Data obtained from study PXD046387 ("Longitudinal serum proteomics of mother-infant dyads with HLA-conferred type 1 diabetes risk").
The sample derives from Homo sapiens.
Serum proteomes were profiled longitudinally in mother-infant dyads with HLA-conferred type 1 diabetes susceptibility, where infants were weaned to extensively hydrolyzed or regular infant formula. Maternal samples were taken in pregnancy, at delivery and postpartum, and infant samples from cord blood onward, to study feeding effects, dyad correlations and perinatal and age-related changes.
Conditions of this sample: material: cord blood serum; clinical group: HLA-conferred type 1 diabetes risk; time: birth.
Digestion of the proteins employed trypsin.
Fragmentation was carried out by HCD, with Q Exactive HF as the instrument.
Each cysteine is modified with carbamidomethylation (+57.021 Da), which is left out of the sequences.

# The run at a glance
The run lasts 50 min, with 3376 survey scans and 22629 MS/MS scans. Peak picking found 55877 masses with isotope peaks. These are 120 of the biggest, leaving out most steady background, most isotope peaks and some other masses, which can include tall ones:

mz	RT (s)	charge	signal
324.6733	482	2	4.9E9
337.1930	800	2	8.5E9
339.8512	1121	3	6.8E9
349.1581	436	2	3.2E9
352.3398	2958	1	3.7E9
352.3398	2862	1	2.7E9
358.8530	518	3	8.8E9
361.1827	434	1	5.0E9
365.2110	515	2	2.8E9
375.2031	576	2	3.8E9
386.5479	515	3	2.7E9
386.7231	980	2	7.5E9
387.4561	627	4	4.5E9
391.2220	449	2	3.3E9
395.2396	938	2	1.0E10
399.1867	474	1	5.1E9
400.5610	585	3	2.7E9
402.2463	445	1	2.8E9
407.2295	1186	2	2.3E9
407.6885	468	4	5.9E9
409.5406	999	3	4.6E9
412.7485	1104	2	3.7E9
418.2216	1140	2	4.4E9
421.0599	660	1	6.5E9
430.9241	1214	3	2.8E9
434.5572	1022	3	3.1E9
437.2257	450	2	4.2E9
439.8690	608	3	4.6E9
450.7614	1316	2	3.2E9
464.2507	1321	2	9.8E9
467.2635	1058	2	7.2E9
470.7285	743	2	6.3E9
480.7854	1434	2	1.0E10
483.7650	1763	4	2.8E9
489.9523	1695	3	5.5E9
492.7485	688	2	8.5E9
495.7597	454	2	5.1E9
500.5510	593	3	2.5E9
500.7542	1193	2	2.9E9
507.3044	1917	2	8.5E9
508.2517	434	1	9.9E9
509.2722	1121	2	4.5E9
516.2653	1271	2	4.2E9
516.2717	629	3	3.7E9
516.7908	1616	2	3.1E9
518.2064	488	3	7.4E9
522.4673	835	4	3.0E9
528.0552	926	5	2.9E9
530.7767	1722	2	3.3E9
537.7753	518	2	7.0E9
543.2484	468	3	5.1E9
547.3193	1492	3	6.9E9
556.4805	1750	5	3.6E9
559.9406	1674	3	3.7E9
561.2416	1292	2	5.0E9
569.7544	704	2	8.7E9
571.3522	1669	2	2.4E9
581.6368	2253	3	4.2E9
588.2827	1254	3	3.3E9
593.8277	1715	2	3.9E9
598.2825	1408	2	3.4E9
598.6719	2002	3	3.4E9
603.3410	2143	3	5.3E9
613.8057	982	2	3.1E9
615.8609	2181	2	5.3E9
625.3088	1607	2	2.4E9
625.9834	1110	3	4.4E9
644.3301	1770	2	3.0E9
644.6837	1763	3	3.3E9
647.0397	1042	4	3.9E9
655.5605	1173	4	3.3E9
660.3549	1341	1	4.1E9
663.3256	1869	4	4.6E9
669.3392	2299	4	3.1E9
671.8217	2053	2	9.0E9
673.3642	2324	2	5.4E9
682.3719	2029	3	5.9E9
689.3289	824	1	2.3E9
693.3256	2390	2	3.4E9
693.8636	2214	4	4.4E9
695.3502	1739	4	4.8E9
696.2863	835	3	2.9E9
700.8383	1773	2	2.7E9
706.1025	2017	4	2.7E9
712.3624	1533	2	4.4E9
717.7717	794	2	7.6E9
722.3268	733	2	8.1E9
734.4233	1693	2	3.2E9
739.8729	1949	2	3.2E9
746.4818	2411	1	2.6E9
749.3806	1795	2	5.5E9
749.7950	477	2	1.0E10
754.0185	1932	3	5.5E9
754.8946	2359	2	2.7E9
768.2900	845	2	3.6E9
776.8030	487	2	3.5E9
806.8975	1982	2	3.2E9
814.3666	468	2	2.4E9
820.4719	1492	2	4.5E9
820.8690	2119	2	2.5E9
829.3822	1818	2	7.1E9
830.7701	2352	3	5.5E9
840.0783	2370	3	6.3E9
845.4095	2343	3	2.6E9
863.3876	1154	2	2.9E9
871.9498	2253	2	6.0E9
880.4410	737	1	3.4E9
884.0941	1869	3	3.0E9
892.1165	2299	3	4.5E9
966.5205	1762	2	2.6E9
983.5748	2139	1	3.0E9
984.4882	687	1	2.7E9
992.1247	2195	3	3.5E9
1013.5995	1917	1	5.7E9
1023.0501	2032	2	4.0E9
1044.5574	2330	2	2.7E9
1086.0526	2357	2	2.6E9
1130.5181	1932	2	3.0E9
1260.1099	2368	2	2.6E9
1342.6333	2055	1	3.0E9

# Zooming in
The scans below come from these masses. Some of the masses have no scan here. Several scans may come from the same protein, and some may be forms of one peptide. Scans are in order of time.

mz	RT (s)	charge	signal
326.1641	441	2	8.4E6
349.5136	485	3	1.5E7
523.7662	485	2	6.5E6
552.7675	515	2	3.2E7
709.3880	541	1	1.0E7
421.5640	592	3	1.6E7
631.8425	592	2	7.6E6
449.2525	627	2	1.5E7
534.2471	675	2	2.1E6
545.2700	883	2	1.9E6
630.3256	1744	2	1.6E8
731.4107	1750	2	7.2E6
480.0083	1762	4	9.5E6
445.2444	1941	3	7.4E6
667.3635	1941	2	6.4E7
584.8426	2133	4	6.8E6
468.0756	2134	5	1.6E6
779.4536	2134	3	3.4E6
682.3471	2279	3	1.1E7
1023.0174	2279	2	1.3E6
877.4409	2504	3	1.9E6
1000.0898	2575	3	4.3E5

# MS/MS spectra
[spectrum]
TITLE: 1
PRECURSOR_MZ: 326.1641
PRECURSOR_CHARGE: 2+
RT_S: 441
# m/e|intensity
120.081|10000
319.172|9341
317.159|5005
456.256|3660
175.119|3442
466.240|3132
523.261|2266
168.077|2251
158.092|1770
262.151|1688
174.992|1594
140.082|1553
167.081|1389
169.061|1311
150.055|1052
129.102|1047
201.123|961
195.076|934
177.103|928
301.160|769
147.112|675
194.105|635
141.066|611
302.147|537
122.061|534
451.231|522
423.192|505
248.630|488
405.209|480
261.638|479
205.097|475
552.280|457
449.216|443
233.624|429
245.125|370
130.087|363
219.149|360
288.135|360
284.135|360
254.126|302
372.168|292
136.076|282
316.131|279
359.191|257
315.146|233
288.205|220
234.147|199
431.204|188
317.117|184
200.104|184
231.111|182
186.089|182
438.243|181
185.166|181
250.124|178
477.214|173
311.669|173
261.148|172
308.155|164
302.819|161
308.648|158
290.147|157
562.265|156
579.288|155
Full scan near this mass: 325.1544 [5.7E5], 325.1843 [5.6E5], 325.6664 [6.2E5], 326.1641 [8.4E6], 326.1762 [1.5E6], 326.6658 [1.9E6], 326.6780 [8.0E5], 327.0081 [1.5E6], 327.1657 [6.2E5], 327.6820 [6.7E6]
Proposed sequence: GAGFGSR - 95%
From: Keratin, type II cytoskeletal 6B (KRT6B, P04259) (or a close relative), a common contaminant
Peak labels: Imm-F = 120.081, a3 = 158.092, b3-H2O = 168.077, y1 = 175.119, int GF-CO = 177.103, b3 = 186.089, int GF = 205.097, y4++ = 233.624, y2-NH3 = 245.125, y2 = 262.151, y3-H2O = 301.160, y3-NH3 = 302.147, b4-H2O = 315.146, prec-H2O++ = 317.159, y3 = 319.172, b5-H2O = 372.168, y4-NH3 = 449.216, y4 = 466.240, b6 = 477.214, y5 = 523.261

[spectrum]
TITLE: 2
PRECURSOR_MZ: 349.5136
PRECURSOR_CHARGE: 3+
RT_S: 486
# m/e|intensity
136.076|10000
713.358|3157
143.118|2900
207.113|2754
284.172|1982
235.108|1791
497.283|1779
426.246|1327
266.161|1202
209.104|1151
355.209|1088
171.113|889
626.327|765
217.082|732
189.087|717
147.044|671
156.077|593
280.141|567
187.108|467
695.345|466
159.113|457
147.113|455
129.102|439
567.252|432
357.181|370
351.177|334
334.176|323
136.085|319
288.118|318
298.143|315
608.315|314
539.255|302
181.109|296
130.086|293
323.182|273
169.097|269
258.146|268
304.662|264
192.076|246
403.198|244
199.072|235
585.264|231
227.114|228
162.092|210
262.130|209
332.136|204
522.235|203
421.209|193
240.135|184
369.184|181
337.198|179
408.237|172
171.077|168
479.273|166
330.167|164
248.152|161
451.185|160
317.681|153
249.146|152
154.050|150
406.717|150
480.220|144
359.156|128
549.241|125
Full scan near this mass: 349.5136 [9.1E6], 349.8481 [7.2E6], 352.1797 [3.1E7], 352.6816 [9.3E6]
Proposed sequence: YAVSEAAAHK - 99%
From: Ficolin-3 (FCN3, O75636)
Peak labels: y1-H2O = 129.102, y1-NH3 = 130.086, Imm-Y = 136.076, int AV-CO = 143.118, y1 = 147.113, int VS-CO = 159.113, int VS-H2O = 169.097, int AV = 171.113, int AH-CO = 181.109, int VS = 187.108, int SE-CO = 189.087, int SE-H2O = 199.072, a2 = 207.113, int AH = 209.104, int SE = 217.082, b2 = 235.108, int AVS-H2O = 240.135, y5++ = 249.146, int AVS = 258.146, y2-H2O = 266.161, int AAH = 280.141, y2 = 284.172, int SEA = 288.118, y6-H2O++ = 304.662, b3 = 334.176, y3-H2O = 337.198, int AAAH = 351.177, y3 = 355.209, y7++ = 357.181, int SEAA = 359.156, b4-H2O = 403.198, y8++ = 406.717, y4-H2O = 408.237, b4 = 421.209, y4 = 426.246, y5 = 497.283, y6-H2O = 608.315, y6 = 626.327, y7-H2O = 695.345, y7 = 713.358

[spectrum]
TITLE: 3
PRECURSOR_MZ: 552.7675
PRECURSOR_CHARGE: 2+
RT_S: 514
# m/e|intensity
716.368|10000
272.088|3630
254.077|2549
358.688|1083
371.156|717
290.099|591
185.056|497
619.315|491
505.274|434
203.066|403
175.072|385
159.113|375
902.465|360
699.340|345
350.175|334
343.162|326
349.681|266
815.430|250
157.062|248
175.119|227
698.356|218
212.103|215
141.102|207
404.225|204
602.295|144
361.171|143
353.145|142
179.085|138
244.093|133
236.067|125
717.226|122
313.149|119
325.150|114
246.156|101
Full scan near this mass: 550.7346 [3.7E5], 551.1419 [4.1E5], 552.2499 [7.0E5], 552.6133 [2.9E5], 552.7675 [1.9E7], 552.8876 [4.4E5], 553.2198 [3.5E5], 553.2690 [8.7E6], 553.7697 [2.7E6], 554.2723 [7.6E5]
Proposed sequence: DSSVPNTGTAR - 99%
From: Complement C5 (C5, P01031)
Peak labels: a2 = 175.072, y1 = 175.119, b2-H2O = 185.056, b2 = 203.066, int PN = 212.103, y2 = 246.156, b3-H2O = 272.088, b3 = 290.099, int PNT = 313.149, y7-H2O++ = 349.681, y7-NH3++ = 350.175, y7++ = 358.688, b4-H2O = 371.156, y4 = 404.225, y5 = 505.274, y6-NH3 = 602.295, y6 = 619.315, y7-H2O = 698.356, y7-NH3 = 699.340, y7 = 716.368, y8 = 815.430, y9 = 902.465

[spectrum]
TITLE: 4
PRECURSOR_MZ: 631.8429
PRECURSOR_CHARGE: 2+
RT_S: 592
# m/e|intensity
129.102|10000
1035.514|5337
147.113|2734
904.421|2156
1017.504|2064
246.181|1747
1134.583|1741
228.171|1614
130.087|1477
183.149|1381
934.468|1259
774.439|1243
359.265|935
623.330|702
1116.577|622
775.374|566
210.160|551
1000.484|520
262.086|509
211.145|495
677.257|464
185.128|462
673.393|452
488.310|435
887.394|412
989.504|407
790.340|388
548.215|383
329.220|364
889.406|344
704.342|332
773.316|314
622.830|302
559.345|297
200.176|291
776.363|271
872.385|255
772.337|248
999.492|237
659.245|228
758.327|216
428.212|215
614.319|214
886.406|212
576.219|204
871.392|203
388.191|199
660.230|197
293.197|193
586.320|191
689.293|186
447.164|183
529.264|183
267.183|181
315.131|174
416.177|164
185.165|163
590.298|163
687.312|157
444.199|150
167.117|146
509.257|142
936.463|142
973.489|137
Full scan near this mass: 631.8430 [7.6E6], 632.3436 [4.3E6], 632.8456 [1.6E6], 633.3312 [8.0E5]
Proposed sequence: KVTCTNAELVK - 99%
From: Complement C5 (C5, P01031)
Peak labels: y1-H2O = 129.102, y1-NH3 = 130.087, y1 = 147.113, a2 = 200.176, b2-H2O = 210.160, b2-NH3 = 211.145, b2 = 228.171, y2 = 246.181, int TC = 262.086, int NAE = 315.131, b3 = 329.220, y3 = 359.265, b7++ = 388.191, int TNAE = 416.177, int NAEL = 428.212, b8-NH3++ = 444.199, int CTNA = 447.164, y4 = 488.310, b9++ = 509.257, y5 = 559.345, b5 = 590.298, prec-NH3++ = 623.330, y6 = 673.393, b6-NH3 = 687.312, b6 = 704.342, y7 = 774.439, b7 = 775.374, b8-H2O = 886.406, b8-NH3 = 887.394, b8 = 904.421, y8 = 934.468, a9 = 989.504, b9-H2O = 999.492, b9-NH3 = 1000.484, b9 = 1017.504, y9 = 1035.514, b10 = 1116.577, y10 = 1134.583

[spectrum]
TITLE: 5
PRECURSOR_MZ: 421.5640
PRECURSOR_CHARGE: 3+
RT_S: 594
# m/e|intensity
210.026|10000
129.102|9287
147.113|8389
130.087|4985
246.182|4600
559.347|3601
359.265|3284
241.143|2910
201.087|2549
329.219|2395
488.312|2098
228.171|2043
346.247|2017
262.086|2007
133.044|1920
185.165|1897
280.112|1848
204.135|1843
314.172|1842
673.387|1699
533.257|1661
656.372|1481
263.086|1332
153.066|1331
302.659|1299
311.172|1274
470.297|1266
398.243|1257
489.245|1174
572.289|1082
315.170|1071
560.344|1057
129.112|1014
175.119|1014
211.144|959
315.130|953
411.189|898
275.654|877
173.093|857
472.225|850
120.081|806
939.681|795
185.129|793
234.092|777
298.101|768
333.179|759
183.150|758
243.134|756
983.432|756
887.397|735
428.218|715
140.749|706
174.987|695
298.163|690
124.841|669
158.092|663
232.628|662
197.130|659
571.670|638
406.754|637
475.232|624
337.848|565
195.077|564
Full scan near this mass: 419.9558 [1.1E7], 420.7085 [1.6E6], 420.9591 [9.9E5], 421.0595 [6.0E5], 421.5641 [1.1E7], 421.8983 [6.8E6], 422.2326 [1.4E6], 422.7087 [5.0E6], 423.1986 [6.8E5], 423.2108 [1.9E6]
The same neutral mass as scan 4, at another charge and at about the same time. Recurring here: that scan's b2, b3, y1, y2, y3, y4, y5 and y6.
Proposed sequence: KVTCTNAELVK - 99%
From: Complement C5 (C5, P01031)
Peak labels: y1-H2O = 129.102, y1-NH3 = 130.087, Imm-C(cam) = 133.044, y1 = 147.113, b2-NH3 = 211.144, b2 = 228.171, y2 = 246.182, int AEL = 314.172, int NAE = 315.130, b3 = 329.219, y3 = 359.265, int NAEL = 428.218, y4-H2O = 470.297, b4-NH3 = 472.225, y4 = 488.312, b4 = 489.245, y5 = 559.347, b5-H2O = 572.289, y6-NH3 = 656.372, y6 = 673.387, b8-NH3 = 887.397

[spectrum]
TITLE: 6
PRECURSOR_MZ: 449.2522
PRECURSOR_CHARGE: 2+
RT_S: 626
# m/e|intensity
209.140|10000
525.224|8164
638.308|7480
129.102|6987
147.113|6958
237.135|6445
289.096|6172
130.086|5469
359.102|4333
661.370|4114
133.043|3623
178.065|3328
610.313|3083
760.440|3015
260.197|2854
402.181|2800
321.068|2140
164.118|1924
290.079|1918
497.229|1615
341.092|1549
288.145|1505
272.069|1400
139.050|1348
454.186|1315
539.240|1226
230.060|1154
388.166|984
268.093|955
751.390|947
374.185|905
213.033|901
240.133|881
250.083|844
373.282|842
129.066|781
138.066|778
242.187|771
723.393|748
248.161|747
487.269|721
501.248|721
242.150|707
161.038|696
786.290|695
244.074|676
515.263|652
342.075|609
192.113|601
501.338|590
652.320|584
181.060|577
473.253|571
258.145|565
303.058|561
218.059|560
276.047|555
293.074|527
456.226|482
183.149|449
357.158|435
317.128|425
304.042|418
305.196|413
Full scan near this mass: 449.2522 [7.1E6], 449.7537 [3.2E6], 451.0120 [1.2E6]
Proposed sequence: HVCGALLK - 99%
From: Afamin (AFM, P43652)
Peak labels: int GA = 129.066, y1-H2O = 129.102, y1-NH3 = 130.086, Imm-C(cam) = 133.043, y1 = 147.113, a2 = 209.140, int CG = 218.059, b2 = 237.135, int GAL = 242.150, y2-H2O = 242.187, y2 = 260.197, int CGA = 289.096, int VCG = 317.128, y3 = 373.282, int VCGA = 388.166, int CGAL = 402.181, b4 = 454.186, a5 = 497.229, y5 = 501.338, b5 = 525.224, a6 = 610.313, b6 = 638.308, y6 = 661.370, a7 = 723.393, b7 = 751.390, y7 = 760.440

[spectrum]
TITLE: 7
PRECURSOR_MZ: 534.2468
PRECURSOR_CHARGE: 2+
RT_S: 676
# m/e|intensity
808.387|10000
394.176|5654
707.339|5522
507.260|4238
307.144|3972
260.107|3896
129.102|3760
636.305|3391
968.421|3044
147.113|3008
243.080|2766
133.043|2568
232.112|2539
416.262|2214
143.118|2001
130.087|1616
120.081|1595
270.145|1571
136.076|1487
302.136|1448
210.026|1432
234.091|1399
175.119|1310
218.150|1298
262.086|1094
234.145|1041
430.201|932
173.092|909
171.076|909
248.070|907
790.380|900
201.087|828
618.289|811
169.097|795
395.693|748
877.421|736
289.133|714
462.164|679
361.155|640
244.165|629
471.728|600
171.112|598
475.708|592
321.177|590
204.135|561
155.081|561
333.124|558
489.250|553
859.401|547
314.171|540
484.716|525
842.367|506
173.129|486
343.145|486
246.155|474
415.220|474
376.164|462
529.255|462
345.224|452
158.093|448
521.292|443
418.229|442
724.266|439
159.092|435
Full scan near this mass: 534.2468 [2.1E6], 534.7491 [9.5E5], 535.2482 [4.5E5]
Proposed sequence: VCTAELSCK - 99%
From: Proteoglycan 4 (PRG4, Q92954)
Peak labels: y1-H2O = 129.102, y1-NH3 = 130.087, Imm-C(cam) = 133.043, y1 = 147.113, int TA-H2O = 155.081, int TA = 173.092, int AE = 201.087, a2 = 232.112, int CT-CO = 234.091, int SC = 248.070, b2 = 260.107, int CT = 262.086, y2-H2O = 289.133, int TAE = 302.136, y2 = 307.144, int AEL = 314.171, int CTA = 333.124, b3-H2O = 343.145, b3 = 361.155, y3-H2O = 376.164, y3 = 394.176, y7-H2O++ = 395.693, int TAEL = 415.220, int CTAE = 462.164, y8-H2O++ = 475.708, y8++ = 484.716, y4-H2O = 489.250, y4 = 507.260, y5-H2O = 618.289, y5 = 636.305, y6 = 707.339, y7-H2O = 790.380, y7 = 808.387, y8 = 968.421

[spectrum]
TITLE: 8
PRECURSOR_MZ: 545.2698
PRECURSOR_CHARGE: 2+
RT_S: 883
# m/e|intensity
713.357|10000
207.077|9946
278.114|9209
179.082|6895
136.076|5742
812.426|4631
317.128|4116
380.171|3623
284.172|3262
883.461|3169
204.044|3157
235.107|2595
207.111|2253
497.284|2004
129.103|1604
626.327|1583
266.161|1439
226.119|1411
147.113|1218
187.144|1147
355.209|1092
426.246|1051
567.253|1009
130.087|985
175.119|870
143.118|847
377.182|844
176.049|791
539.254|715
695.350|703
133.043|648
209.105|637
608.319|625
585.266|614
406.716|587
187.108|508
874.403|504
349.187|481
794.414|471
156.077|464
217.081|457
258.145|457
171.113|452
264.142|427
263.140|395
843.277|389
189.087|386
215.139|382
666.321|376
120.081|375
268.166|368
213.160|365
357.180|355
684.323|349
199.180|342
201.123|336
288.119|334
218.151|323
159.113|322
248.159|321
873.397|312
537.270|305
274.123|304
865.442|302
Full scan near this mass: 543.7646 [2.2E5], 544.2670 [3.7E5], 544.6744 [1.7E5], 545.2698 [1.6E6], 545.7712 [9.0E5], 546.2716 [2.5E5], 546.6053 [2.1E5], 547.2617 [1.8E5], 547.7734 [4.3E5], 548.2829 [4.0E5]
Compared with scan 2, the neutral mass is about 43.01 Da heavier. The peaks in common include that scan's y2, y3, y4, y5, y6, y7, y7++ and y8++. Moved by the same mass: that scan's b2 to 278.114, b3 to 377.182.
Proposed sequence: (+43.01)-YAVSEAAAHK - 90%
From: Ficolin-3 (FCN3, O75636)
Peak labels: y1-H2O = 129.103, y1-NH3 = 130.087, Imm-Y = 136.076, int AV-CO = 143.118, y1 = 147.113, int VS-CO = 159.113, int AV = 171.113, a1 = 179.082, int VS = 187.108, int SE-CO = 189.087, b1 = 207.077, int AH = 209.105, int SE = 217.081, int AVS = 258.145, y2-H2O = 266.161, b2 = 278.114, y2 = 284.172, int SEA = 288.119, a3 = 349.187, y3 = 355.209, y7++ = 357.180, b3 = 377.182, y8++ = 406.716, y4 = 426.246, y5 = 497.284, y6-H2O = 608.319, y6 = 626.327, y7-H2O = 695.350, y7 = 713.357, y8-H2O = 794.414, y8 = 812.426, y9 = 883.461

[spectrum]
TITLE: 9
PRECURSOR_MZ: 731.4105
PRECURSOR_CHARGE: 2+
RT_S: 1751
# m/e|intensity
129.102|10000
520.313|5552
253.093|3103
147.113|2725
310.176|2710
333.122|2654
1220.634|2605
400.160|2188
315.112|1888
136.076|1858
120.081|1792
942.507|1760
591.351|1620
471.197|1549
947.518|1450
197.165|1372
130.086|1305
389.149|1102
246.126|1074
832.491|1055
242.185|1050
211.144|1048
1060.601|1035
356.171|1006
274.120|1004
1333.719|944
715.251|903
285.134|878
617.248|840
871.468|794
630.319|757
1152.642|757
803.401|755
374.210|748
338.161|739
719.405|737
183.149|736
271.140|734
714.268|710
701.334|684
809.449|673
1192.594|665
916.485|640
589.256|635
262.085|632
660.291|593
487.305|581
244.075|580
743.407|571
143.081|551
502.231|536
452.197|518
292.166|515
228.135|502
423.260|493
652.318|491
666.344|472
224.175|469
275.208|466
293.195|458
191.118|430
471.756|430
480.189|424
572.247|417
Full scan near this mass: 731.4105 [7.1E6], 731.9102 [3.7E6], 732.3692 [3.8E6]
Proposed sequence: KICLDLQAPLYK - 99%
From: Platelet factor 4 (PF4, P02776)
Peak labels: y1-H2O = 129.102, y1-NH3 = 130.086, Imm-Y = 136.076, y1 = 147.113, b2-H2O = 224.175, b2 = 242.185, y2-H2O = 292.166, y2 = 310.176, int PLY = 374.210, int CLD = 389.149, y3 = 423.260, b8++ = 471.756, int ICLD = 502.231, y4 = 520.313, y5 = 591.351, y6 = 719.405, b6 = 743.407, y7 = 832.491, b7 = 871.468, b8 = 942.507, y8 = 947.518, y9 = 1060.601, b10 = 1152.642, y10 = 1220.634, y11 = 1333.719

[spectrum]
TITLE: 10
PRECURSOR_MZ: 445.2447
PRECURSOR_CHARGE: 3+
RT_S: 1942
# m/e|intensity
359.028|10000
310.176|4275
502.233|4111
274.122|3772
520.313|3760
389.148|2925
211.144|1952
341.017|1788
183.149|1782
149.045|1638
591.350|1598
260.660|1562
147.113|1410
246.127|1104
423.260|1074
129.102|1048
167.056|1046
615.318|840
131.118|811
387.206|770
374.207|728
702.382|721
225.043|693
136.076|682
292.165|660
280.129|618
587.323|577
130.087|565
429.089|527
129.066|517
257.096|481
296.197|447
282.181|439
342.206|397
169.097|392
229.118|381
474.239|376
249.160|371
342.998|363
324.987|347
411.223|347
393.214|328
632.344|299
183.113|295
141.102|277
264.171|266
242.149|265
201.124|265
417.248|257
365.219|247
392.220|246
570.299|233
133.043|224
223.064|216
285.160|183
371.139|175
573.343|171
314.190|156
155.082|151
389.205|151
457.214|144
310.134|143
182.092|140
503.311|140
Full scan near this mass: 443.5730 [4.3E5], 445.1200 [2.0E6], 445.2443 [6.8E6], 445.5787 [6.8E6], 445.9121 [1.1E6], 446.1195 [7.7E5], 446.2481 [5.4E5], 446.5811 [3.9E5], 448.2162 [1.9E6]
Relative to scan 9, the neutral mass is about 128.09 Da lighter. Recurring here: that scan's y1, y2, y3, y4 and y5. Moved by the same mass: that scan's b6 to 615.318 (b5 here).
Proposed sequence: ICLDLQAPLYK - 99%
From: Platelet factor 4 (PF4, P02776)
Peak labels: y1-H2O = 129.102, y1-NH3 = 130.087, Imm-C(cam) = 133.043, Imm-Y = 136.076, int AP-CO = 141.102, y1 = 147.113, int AP = 169.097, int PL-CO = 183.149, int LD-CO = 201.124, int PL = 211.144, int LD = 229.118, int LQ = 242.149, a2 = 246.127, y4++ = 260.660, b2 = 274.122, int APL = 282.181, y2-H2O = 292.165, y2 = 310.176, int PLY = 374.207, b3 = 387.206, int CLD = 389.148, y3 = 423.260, a4 = 474.239, b4 = 502.233, y4 = 520.313, a5 = 587.323, y5 = 591.350, b5 = 615.318, y6-NH3 = 702.382

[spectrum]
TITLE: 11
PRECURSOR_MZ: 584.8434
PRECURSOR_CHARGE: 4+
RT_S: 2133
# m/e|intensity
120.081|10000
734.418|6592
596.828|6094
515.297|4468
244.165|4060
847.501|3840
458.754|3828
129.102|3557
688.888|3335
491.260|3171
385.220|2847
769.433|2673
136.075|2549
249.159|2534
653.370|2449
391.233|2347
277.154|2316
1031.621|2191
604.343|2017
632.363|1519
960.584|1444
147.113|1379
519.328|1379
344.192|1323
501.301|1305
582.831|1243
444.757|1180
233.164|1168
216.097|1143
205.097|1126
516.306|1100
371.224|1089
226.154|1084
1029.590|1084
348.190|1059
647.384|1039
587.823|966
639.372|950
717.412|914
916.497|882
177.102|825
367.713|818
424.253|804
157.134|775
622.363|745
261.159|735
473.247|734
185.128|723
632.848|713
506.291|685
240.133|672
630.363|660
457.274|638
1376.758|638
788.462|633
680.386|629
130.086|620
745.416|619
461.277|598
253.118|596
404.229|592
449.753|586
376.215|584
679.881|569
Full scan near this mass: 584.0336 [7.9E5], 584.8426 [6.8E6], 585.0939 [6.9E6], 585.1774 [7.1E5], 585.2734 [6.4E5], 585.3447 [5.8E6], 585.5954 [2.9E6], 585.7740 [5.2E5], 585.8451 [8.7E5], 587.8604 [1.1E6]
Proposed sequence: FGTKVVHFIYIAILSQKFPK - 99%
From: Afamin (AFM, P43652)
Peak labels: Imm-F = 120.081, y1-H2O = 129.102, y1-NH3 = 130.086, Imm-Y = 136.075, y1 = 147.113, int IA-CO = 157.134, a2 = 177.102, int IA = 185.128, b2 = 205.097, int SQ = 216.097, y2-H2O = 226.154, int FI-CO = 233.164, y2 = 244.165, int IY-CO = 249.159, int FI = 261.159, int IY = 277.154, int SQK = 344.192, int YIA = 348.190, y6++ = 367.713, b7-H2O++ = 376.215, b7++ = 385.220, y3 = 391.233, int QKF = 404.229, y7++ = 424.253, b8-H2O++ = 449.753, int LSQK = 457.274, b8++ = 458.754, int IYIA = 461.277, int SQKF = 491.260, b9-H2O++ = 506.291, b9++ = 515.297, y4 = 519.328, b10-H2O++ = 587.823, b10++ = 596.828, y5-NH3 = 630.363, y5 = 647.384, b11++ = 653.370, b12-H2O++ = 679.881, b12-H2O++ iso1 = 680.386, b12++ = 688.888, y6 = 734.418, b7 = 769.433, y7 = 847.501, b8 = 916.497, y8 = 960.584, b9 = 1029.590, y9 = 1031.621, b12 = 1376.758

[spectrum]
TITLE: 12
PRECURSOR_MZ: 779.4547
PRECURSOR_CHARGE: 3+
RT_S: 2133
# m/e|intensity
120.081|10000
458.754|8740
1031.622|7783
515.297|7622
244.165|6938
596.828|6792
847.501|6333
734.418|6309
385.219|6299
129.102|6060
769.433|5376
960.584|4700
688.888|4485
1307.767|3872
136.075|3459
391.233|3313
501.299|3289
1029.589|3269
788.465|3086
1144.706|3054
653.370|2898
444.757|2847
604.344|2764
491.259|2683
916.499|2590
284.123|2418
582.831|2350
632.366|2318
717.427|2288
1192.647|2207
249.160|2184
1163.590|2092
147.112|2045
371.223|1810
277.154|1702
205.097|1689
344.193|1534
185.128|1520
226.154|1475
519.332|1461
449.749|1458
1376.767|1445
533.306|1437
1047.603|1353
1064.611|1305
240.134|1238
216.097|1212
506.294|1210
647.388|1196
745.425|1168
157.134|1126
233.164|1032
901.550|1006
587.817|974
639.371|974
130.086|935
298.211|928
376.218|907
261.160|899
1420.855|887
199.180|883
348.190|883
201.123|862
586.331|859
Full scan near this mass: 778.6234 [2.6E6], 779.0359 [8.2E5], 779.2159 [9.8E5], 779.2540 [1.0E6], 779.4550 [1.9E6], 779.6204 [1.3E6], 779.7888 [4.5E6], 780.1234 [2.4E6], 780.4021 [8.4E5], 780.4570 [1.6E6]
The same neutral mass as scan 11, at another charge and at about the same time. The peaks in common include scan 11's y2, y3, y4, y5, y6, y7, y8 and y9.
Proposed sequence: FGTKVVHFIYIAILSQKFPK - 99%
From: Afamin (AFM, P43652)
Peak labels: Imm-F = 120.081, y1-H2O = 129.102, y1-NH3 = 130.086, Imm-Y = 136.075, y1 = 147.112, int IA-CO = 157.134, int IA = 185.128, int LS = 201.123, b2 = 205.097, int SQ = 216.097, y2-H2O = 226.154, int FI-CO = 233.164, y2 = 244.165, int IY-CO = 249.160, int FI = 261.160, int IY = 277.154, int IAI = 298.211, int SQK = 344.193, int YIA = 348.190, b7-H2O++ = 376.218, b7++ = 385.219, y3 = 391.233, b8-H2O++ = 449.749, b8++ = 458.754, int SQKF = 491.259, b9-H2O++ = 506.294, b9++ = 515.297, y4 = 519.332, b5 = 533.306, b10-H2O++ = 587.817, b10++ = 596.828, y5 = 647.388, b11++ = 653.370, b12++ = 688.888, y6 = 734.418, b13++ = 745.425, b7 = 769.433, y7 = 847.501, b8 = 916.499, y8 = 960.584, b9 = 1029.589, y9 = 1031.622, y10 = 1144.706, b10 = 1192.647, y11 = 1307.767, b12 = 1376.767, y12 = 1420.855

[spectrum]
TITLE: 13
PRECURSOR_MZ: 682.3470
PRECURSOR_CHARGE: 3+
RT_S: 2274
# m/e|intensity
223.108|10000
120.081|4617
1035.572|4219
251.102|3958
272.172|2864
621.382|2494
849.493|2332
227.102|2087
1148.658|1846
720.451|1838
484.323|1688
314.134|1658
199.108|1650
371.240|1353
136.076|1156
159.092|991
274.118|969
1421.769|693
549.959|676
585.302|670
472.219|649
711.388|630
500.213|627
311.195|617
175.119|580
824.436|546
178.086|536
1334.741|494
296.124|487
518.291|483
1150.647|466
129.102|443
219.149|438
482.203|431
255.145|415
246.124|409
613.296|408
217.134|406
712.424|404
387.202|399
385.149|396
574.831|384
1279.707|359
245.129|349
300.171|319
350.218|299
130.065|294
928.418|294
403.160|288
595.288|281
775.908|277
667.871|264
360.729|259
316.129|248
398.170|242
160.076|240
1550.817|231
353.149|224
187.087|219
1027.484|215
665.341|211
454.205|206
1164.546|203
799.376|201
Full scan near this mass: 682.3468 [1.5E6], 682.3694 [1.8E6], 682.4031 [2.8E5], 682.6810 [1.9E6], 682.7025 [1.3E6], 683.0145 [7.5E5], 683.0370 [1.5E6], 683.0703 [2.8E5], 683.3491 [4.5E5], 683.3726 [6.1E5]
Proposed sequence: SYFPESWLWEVHLVPR - 99%
From: Complement C5 (C5, P01031)
Peak labels: Imm-F = 120.081, Imm-Y = 136.076, Imm-W = 159.092, y1 = 175.119, int PE-CO = 199.108, int FP-CO = 217.134, a2 = 223.108, int PE = 227.102, int FP = 245.129, int SW-CO = 246.124, b2 = 251.102, y2-NH3 = 255.145, y2 = 272.172, int SW = 274.118, int PES-H2O = 296.124, int WL = 300.171, y5++ = 311.195, int PES = 314.134, int WE = 316.129, int VHL = 350.218, y6++ = 360.729, y3 = 371.240, int ESW-H2O = 385.149, int SWL = 387.202, b3 = 398.170, int ESW = 403.160, y4 = 484.323, int PESW = 500.213, y8++ = 518.291, y13+++ = 549.959, y9++ = 574.831, int PESWL = 613.296, y5 = 621.382, y10++ = 667.871, y11++ = 711.388, y6 = 720.451, y12++ = 775.908, int PESWLW = 799.376, y13++ = 824.436, y7 = 849.493, y8 = 1035.572, y9 = 1148.658, y10 = 1334.741, y11 = 1421.769, y12 = 1550.817

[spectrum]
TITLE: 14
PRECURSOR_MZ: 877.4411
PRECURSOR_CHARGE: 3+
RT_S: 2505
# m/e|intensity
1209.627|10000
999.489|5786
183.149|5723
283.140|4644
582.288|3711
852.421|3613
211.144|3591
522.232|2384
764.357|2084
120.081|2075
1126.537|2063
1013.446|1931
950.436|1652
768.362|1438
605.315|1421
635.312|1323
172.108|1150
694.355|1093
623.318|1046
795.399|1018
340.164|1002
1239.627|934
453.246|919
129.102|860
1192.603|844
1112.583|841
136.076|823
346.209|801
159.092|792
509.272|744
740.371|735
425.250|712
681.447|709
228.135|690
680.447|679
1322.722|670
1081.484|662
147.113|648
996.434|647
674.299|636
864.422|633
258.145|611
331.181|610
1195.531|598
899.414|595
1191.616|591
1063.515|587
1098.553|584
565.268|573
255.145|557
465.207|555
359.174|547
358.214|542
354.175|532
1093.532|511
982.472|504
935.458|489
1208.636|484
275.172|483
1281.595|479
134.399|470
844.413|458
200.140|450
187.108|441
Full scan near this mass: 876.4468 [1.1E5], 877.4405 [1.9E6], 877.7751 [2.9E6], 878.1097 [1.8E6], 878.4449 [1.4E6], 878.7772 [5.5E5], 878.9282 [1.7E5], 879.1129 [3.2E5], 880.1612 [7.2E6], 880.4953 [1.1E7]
Proposed sequence: (-17.03)-QAPGQGLEWMGGIIPIFGTANYAQK - 99%
From: Immunoglobulin heavy variable 1-69D (IGHV1-69D, A0A0B4J2H0) (or a close relative)
Peak labels: Imm-F = 120.081, y1-H2O = 129.102, Imm-Y = 136.076, y1 = 147.113, Imm-W = 159.092, int IP-CO = 183.149, int IP = 211.144, int GGI = 228.135, y2-NH3 = 258.145, y2 = 275.172, int PGQ = 283.140, int PGQG = 340.164, y3 = 346.209, int APGQ = 354.175, int PIF = 358.214, int MGGI = 359.174, int PGQGL = 453.246, b5 = 465.207, y4 = 509.272, b6 = 522.232, int PGQGLE = 582.288, y11++ = 605.315, y5 = 623.318, b7 = 635.312, y6 = 694.355, b8 = 764.357, y7 = 795.399, y8 = 852.421, b9 = 950.436, y9-NH3 = 982.472, y9 = 999.489, b10 = 1081.484, y10 = 1112.583, y11-H2O = 1191.616, y11-NH3 = 1192.603, b12 = 1195.531, y11 = 1209.627, y12 = 1322.722

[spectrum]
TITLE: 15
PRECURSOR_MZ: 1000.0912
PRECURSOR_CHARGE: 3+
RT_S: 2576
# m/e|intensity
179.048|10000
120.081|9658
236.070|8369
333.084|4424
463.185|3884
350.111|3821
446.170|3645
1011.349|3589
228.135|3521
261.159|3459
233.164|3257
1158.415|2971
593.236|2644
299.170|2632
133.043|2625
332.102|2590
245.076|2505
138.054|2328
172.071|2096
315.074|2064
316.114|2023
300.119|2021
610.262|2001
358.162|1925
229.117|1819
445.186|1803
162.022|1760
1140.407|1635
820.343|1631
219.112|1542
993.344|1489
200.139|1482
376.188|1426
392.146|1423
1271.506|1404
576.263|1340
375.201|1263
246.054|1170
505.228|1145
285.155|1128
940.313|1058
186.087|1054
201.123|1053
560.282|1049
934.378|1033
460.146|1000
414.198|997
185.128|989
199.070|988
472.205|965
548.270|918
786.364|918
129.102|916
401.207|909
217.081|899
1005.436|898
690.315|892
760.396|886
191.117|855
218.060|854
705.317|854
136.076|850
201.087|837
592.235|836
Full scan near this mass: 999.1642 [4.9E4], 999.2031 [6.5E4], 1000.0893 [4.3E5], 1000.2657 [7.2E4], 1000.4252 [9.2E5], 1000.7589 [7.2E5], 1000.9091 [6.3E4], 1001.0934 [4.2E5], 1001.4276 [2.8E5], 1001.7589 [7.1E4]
Proposed sequence: DTTCSSCQAFLANLDEFAEDIFLNGC - 90%
From: Complement C5 (C5, P01031)
Peak labels: Imm-F = 120.081, Imm-C(cam) = 133.043, int NG = 172.071, y1 = 179.048, int LA = 185.128, int AN = 186.087, int AF-CO = 191.117, b2-H2O = 199.070, int NL-CO = 200.139, int AE = 201.087, int LD-CO = 201.123, b2 = 217.081, y2-H2O = 218.060, int AF = 219.112, int NL = 228.135, int LD = 229.117, int FL-CO = 233.164, y2 = 236.070, int DE = 245.076, int FL = 261.159, int LNG = 285.155, int LAN = 299.170, b3-H2O = 300.119, int AED = 316.114, y3-H2O = 332.102, y3-NH3 = 333.084, y3 = 350.111, int LDE = 358.162, int FLN = 375.201, int DIF = 376.188, int DEF = 392.146, int ANLD = 414.198, y4-H2O = 445.186, y4-NH3 = 446.170, b4-H2O = 460.146, int DEFA = 463.185, int NLDE = 472.205, int LDEF = 505.228, y5-NH3 = 593.236, y5 = 610.262, b8 = 940.313, b9-H2O = 993.344, b9 = 1011.349, b10-H2O = 1140.407, b10 = 1158.415, b11 = 1271.506

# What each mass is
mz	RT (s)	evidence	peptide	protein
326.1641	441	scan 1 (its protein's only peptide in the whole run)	GAGFGSR	KRT6B (or a close relative), a contaminant (rests on one peptide)
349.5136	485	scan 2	YAVSEAAAHK	FCN3
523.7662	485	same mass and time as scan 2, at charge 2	YAVSEAAAHK	FCN3
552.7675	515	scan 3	DSSVPNTGTAR	C5
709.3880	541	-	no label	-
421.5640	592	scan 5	KVTCTNAELVK	C5
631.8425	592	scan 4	KVTCTNAELVK	C5
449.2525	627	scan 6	HVCGALLK	AFM
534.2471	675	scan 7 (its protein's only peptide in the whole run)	VCTAELSCK	PRG4 (rests on one peptide)
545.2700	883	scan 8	(+43.01)-YAVSEAAAHK	FCN3
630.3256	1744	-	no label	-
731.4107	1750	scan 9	KICLDLQAPLYK	PF4
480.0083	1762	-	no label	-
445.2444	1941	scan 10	ICLDLQAPLYK	PF4
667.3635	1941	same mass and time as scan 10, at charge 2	ICLDLQAPLYK	PF4
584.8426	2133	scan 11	FGTKVVHFIYIAILSQKFPK	AFM
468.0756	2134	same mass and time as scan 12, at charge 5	FGTKVVHFIYIAILSQKFPK	AFM
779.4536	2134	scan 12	FGTKVVHFIYIAILSQKFPK	AFM
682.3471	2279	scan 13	SYFPESWLWEVHLVPR	C5
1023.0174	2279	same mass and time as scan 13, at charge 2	SYFPESWLWEVHLVPR	C5
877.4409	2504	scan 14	(-17.03)-QAPGQGLEWMGGIIPIFGTANYAQK	IGHV1-69D (or a close relative)
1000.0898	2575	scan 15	DTTCSSCQAFLANLDEFAEDIFLNGC	C5

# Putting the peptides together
- Scans 3, 4, 5, 13 and 15: 4 peptides of Complement C5 (C5, P01031). These scans cover residues 767-782, 1236-1246, 1603-1613 and 1651-1676 of its 1676 residues.
- Scans 6, 11 and 12: 2 peptides of Afamin (AFM, P43652). These scans cover residues 222-249 of its 599 residues.
- Scans 9 and 10: 2 peptides of Platelet factor 4 (PF4, P02776). These scans cover residues 81-92 of its 101 residues.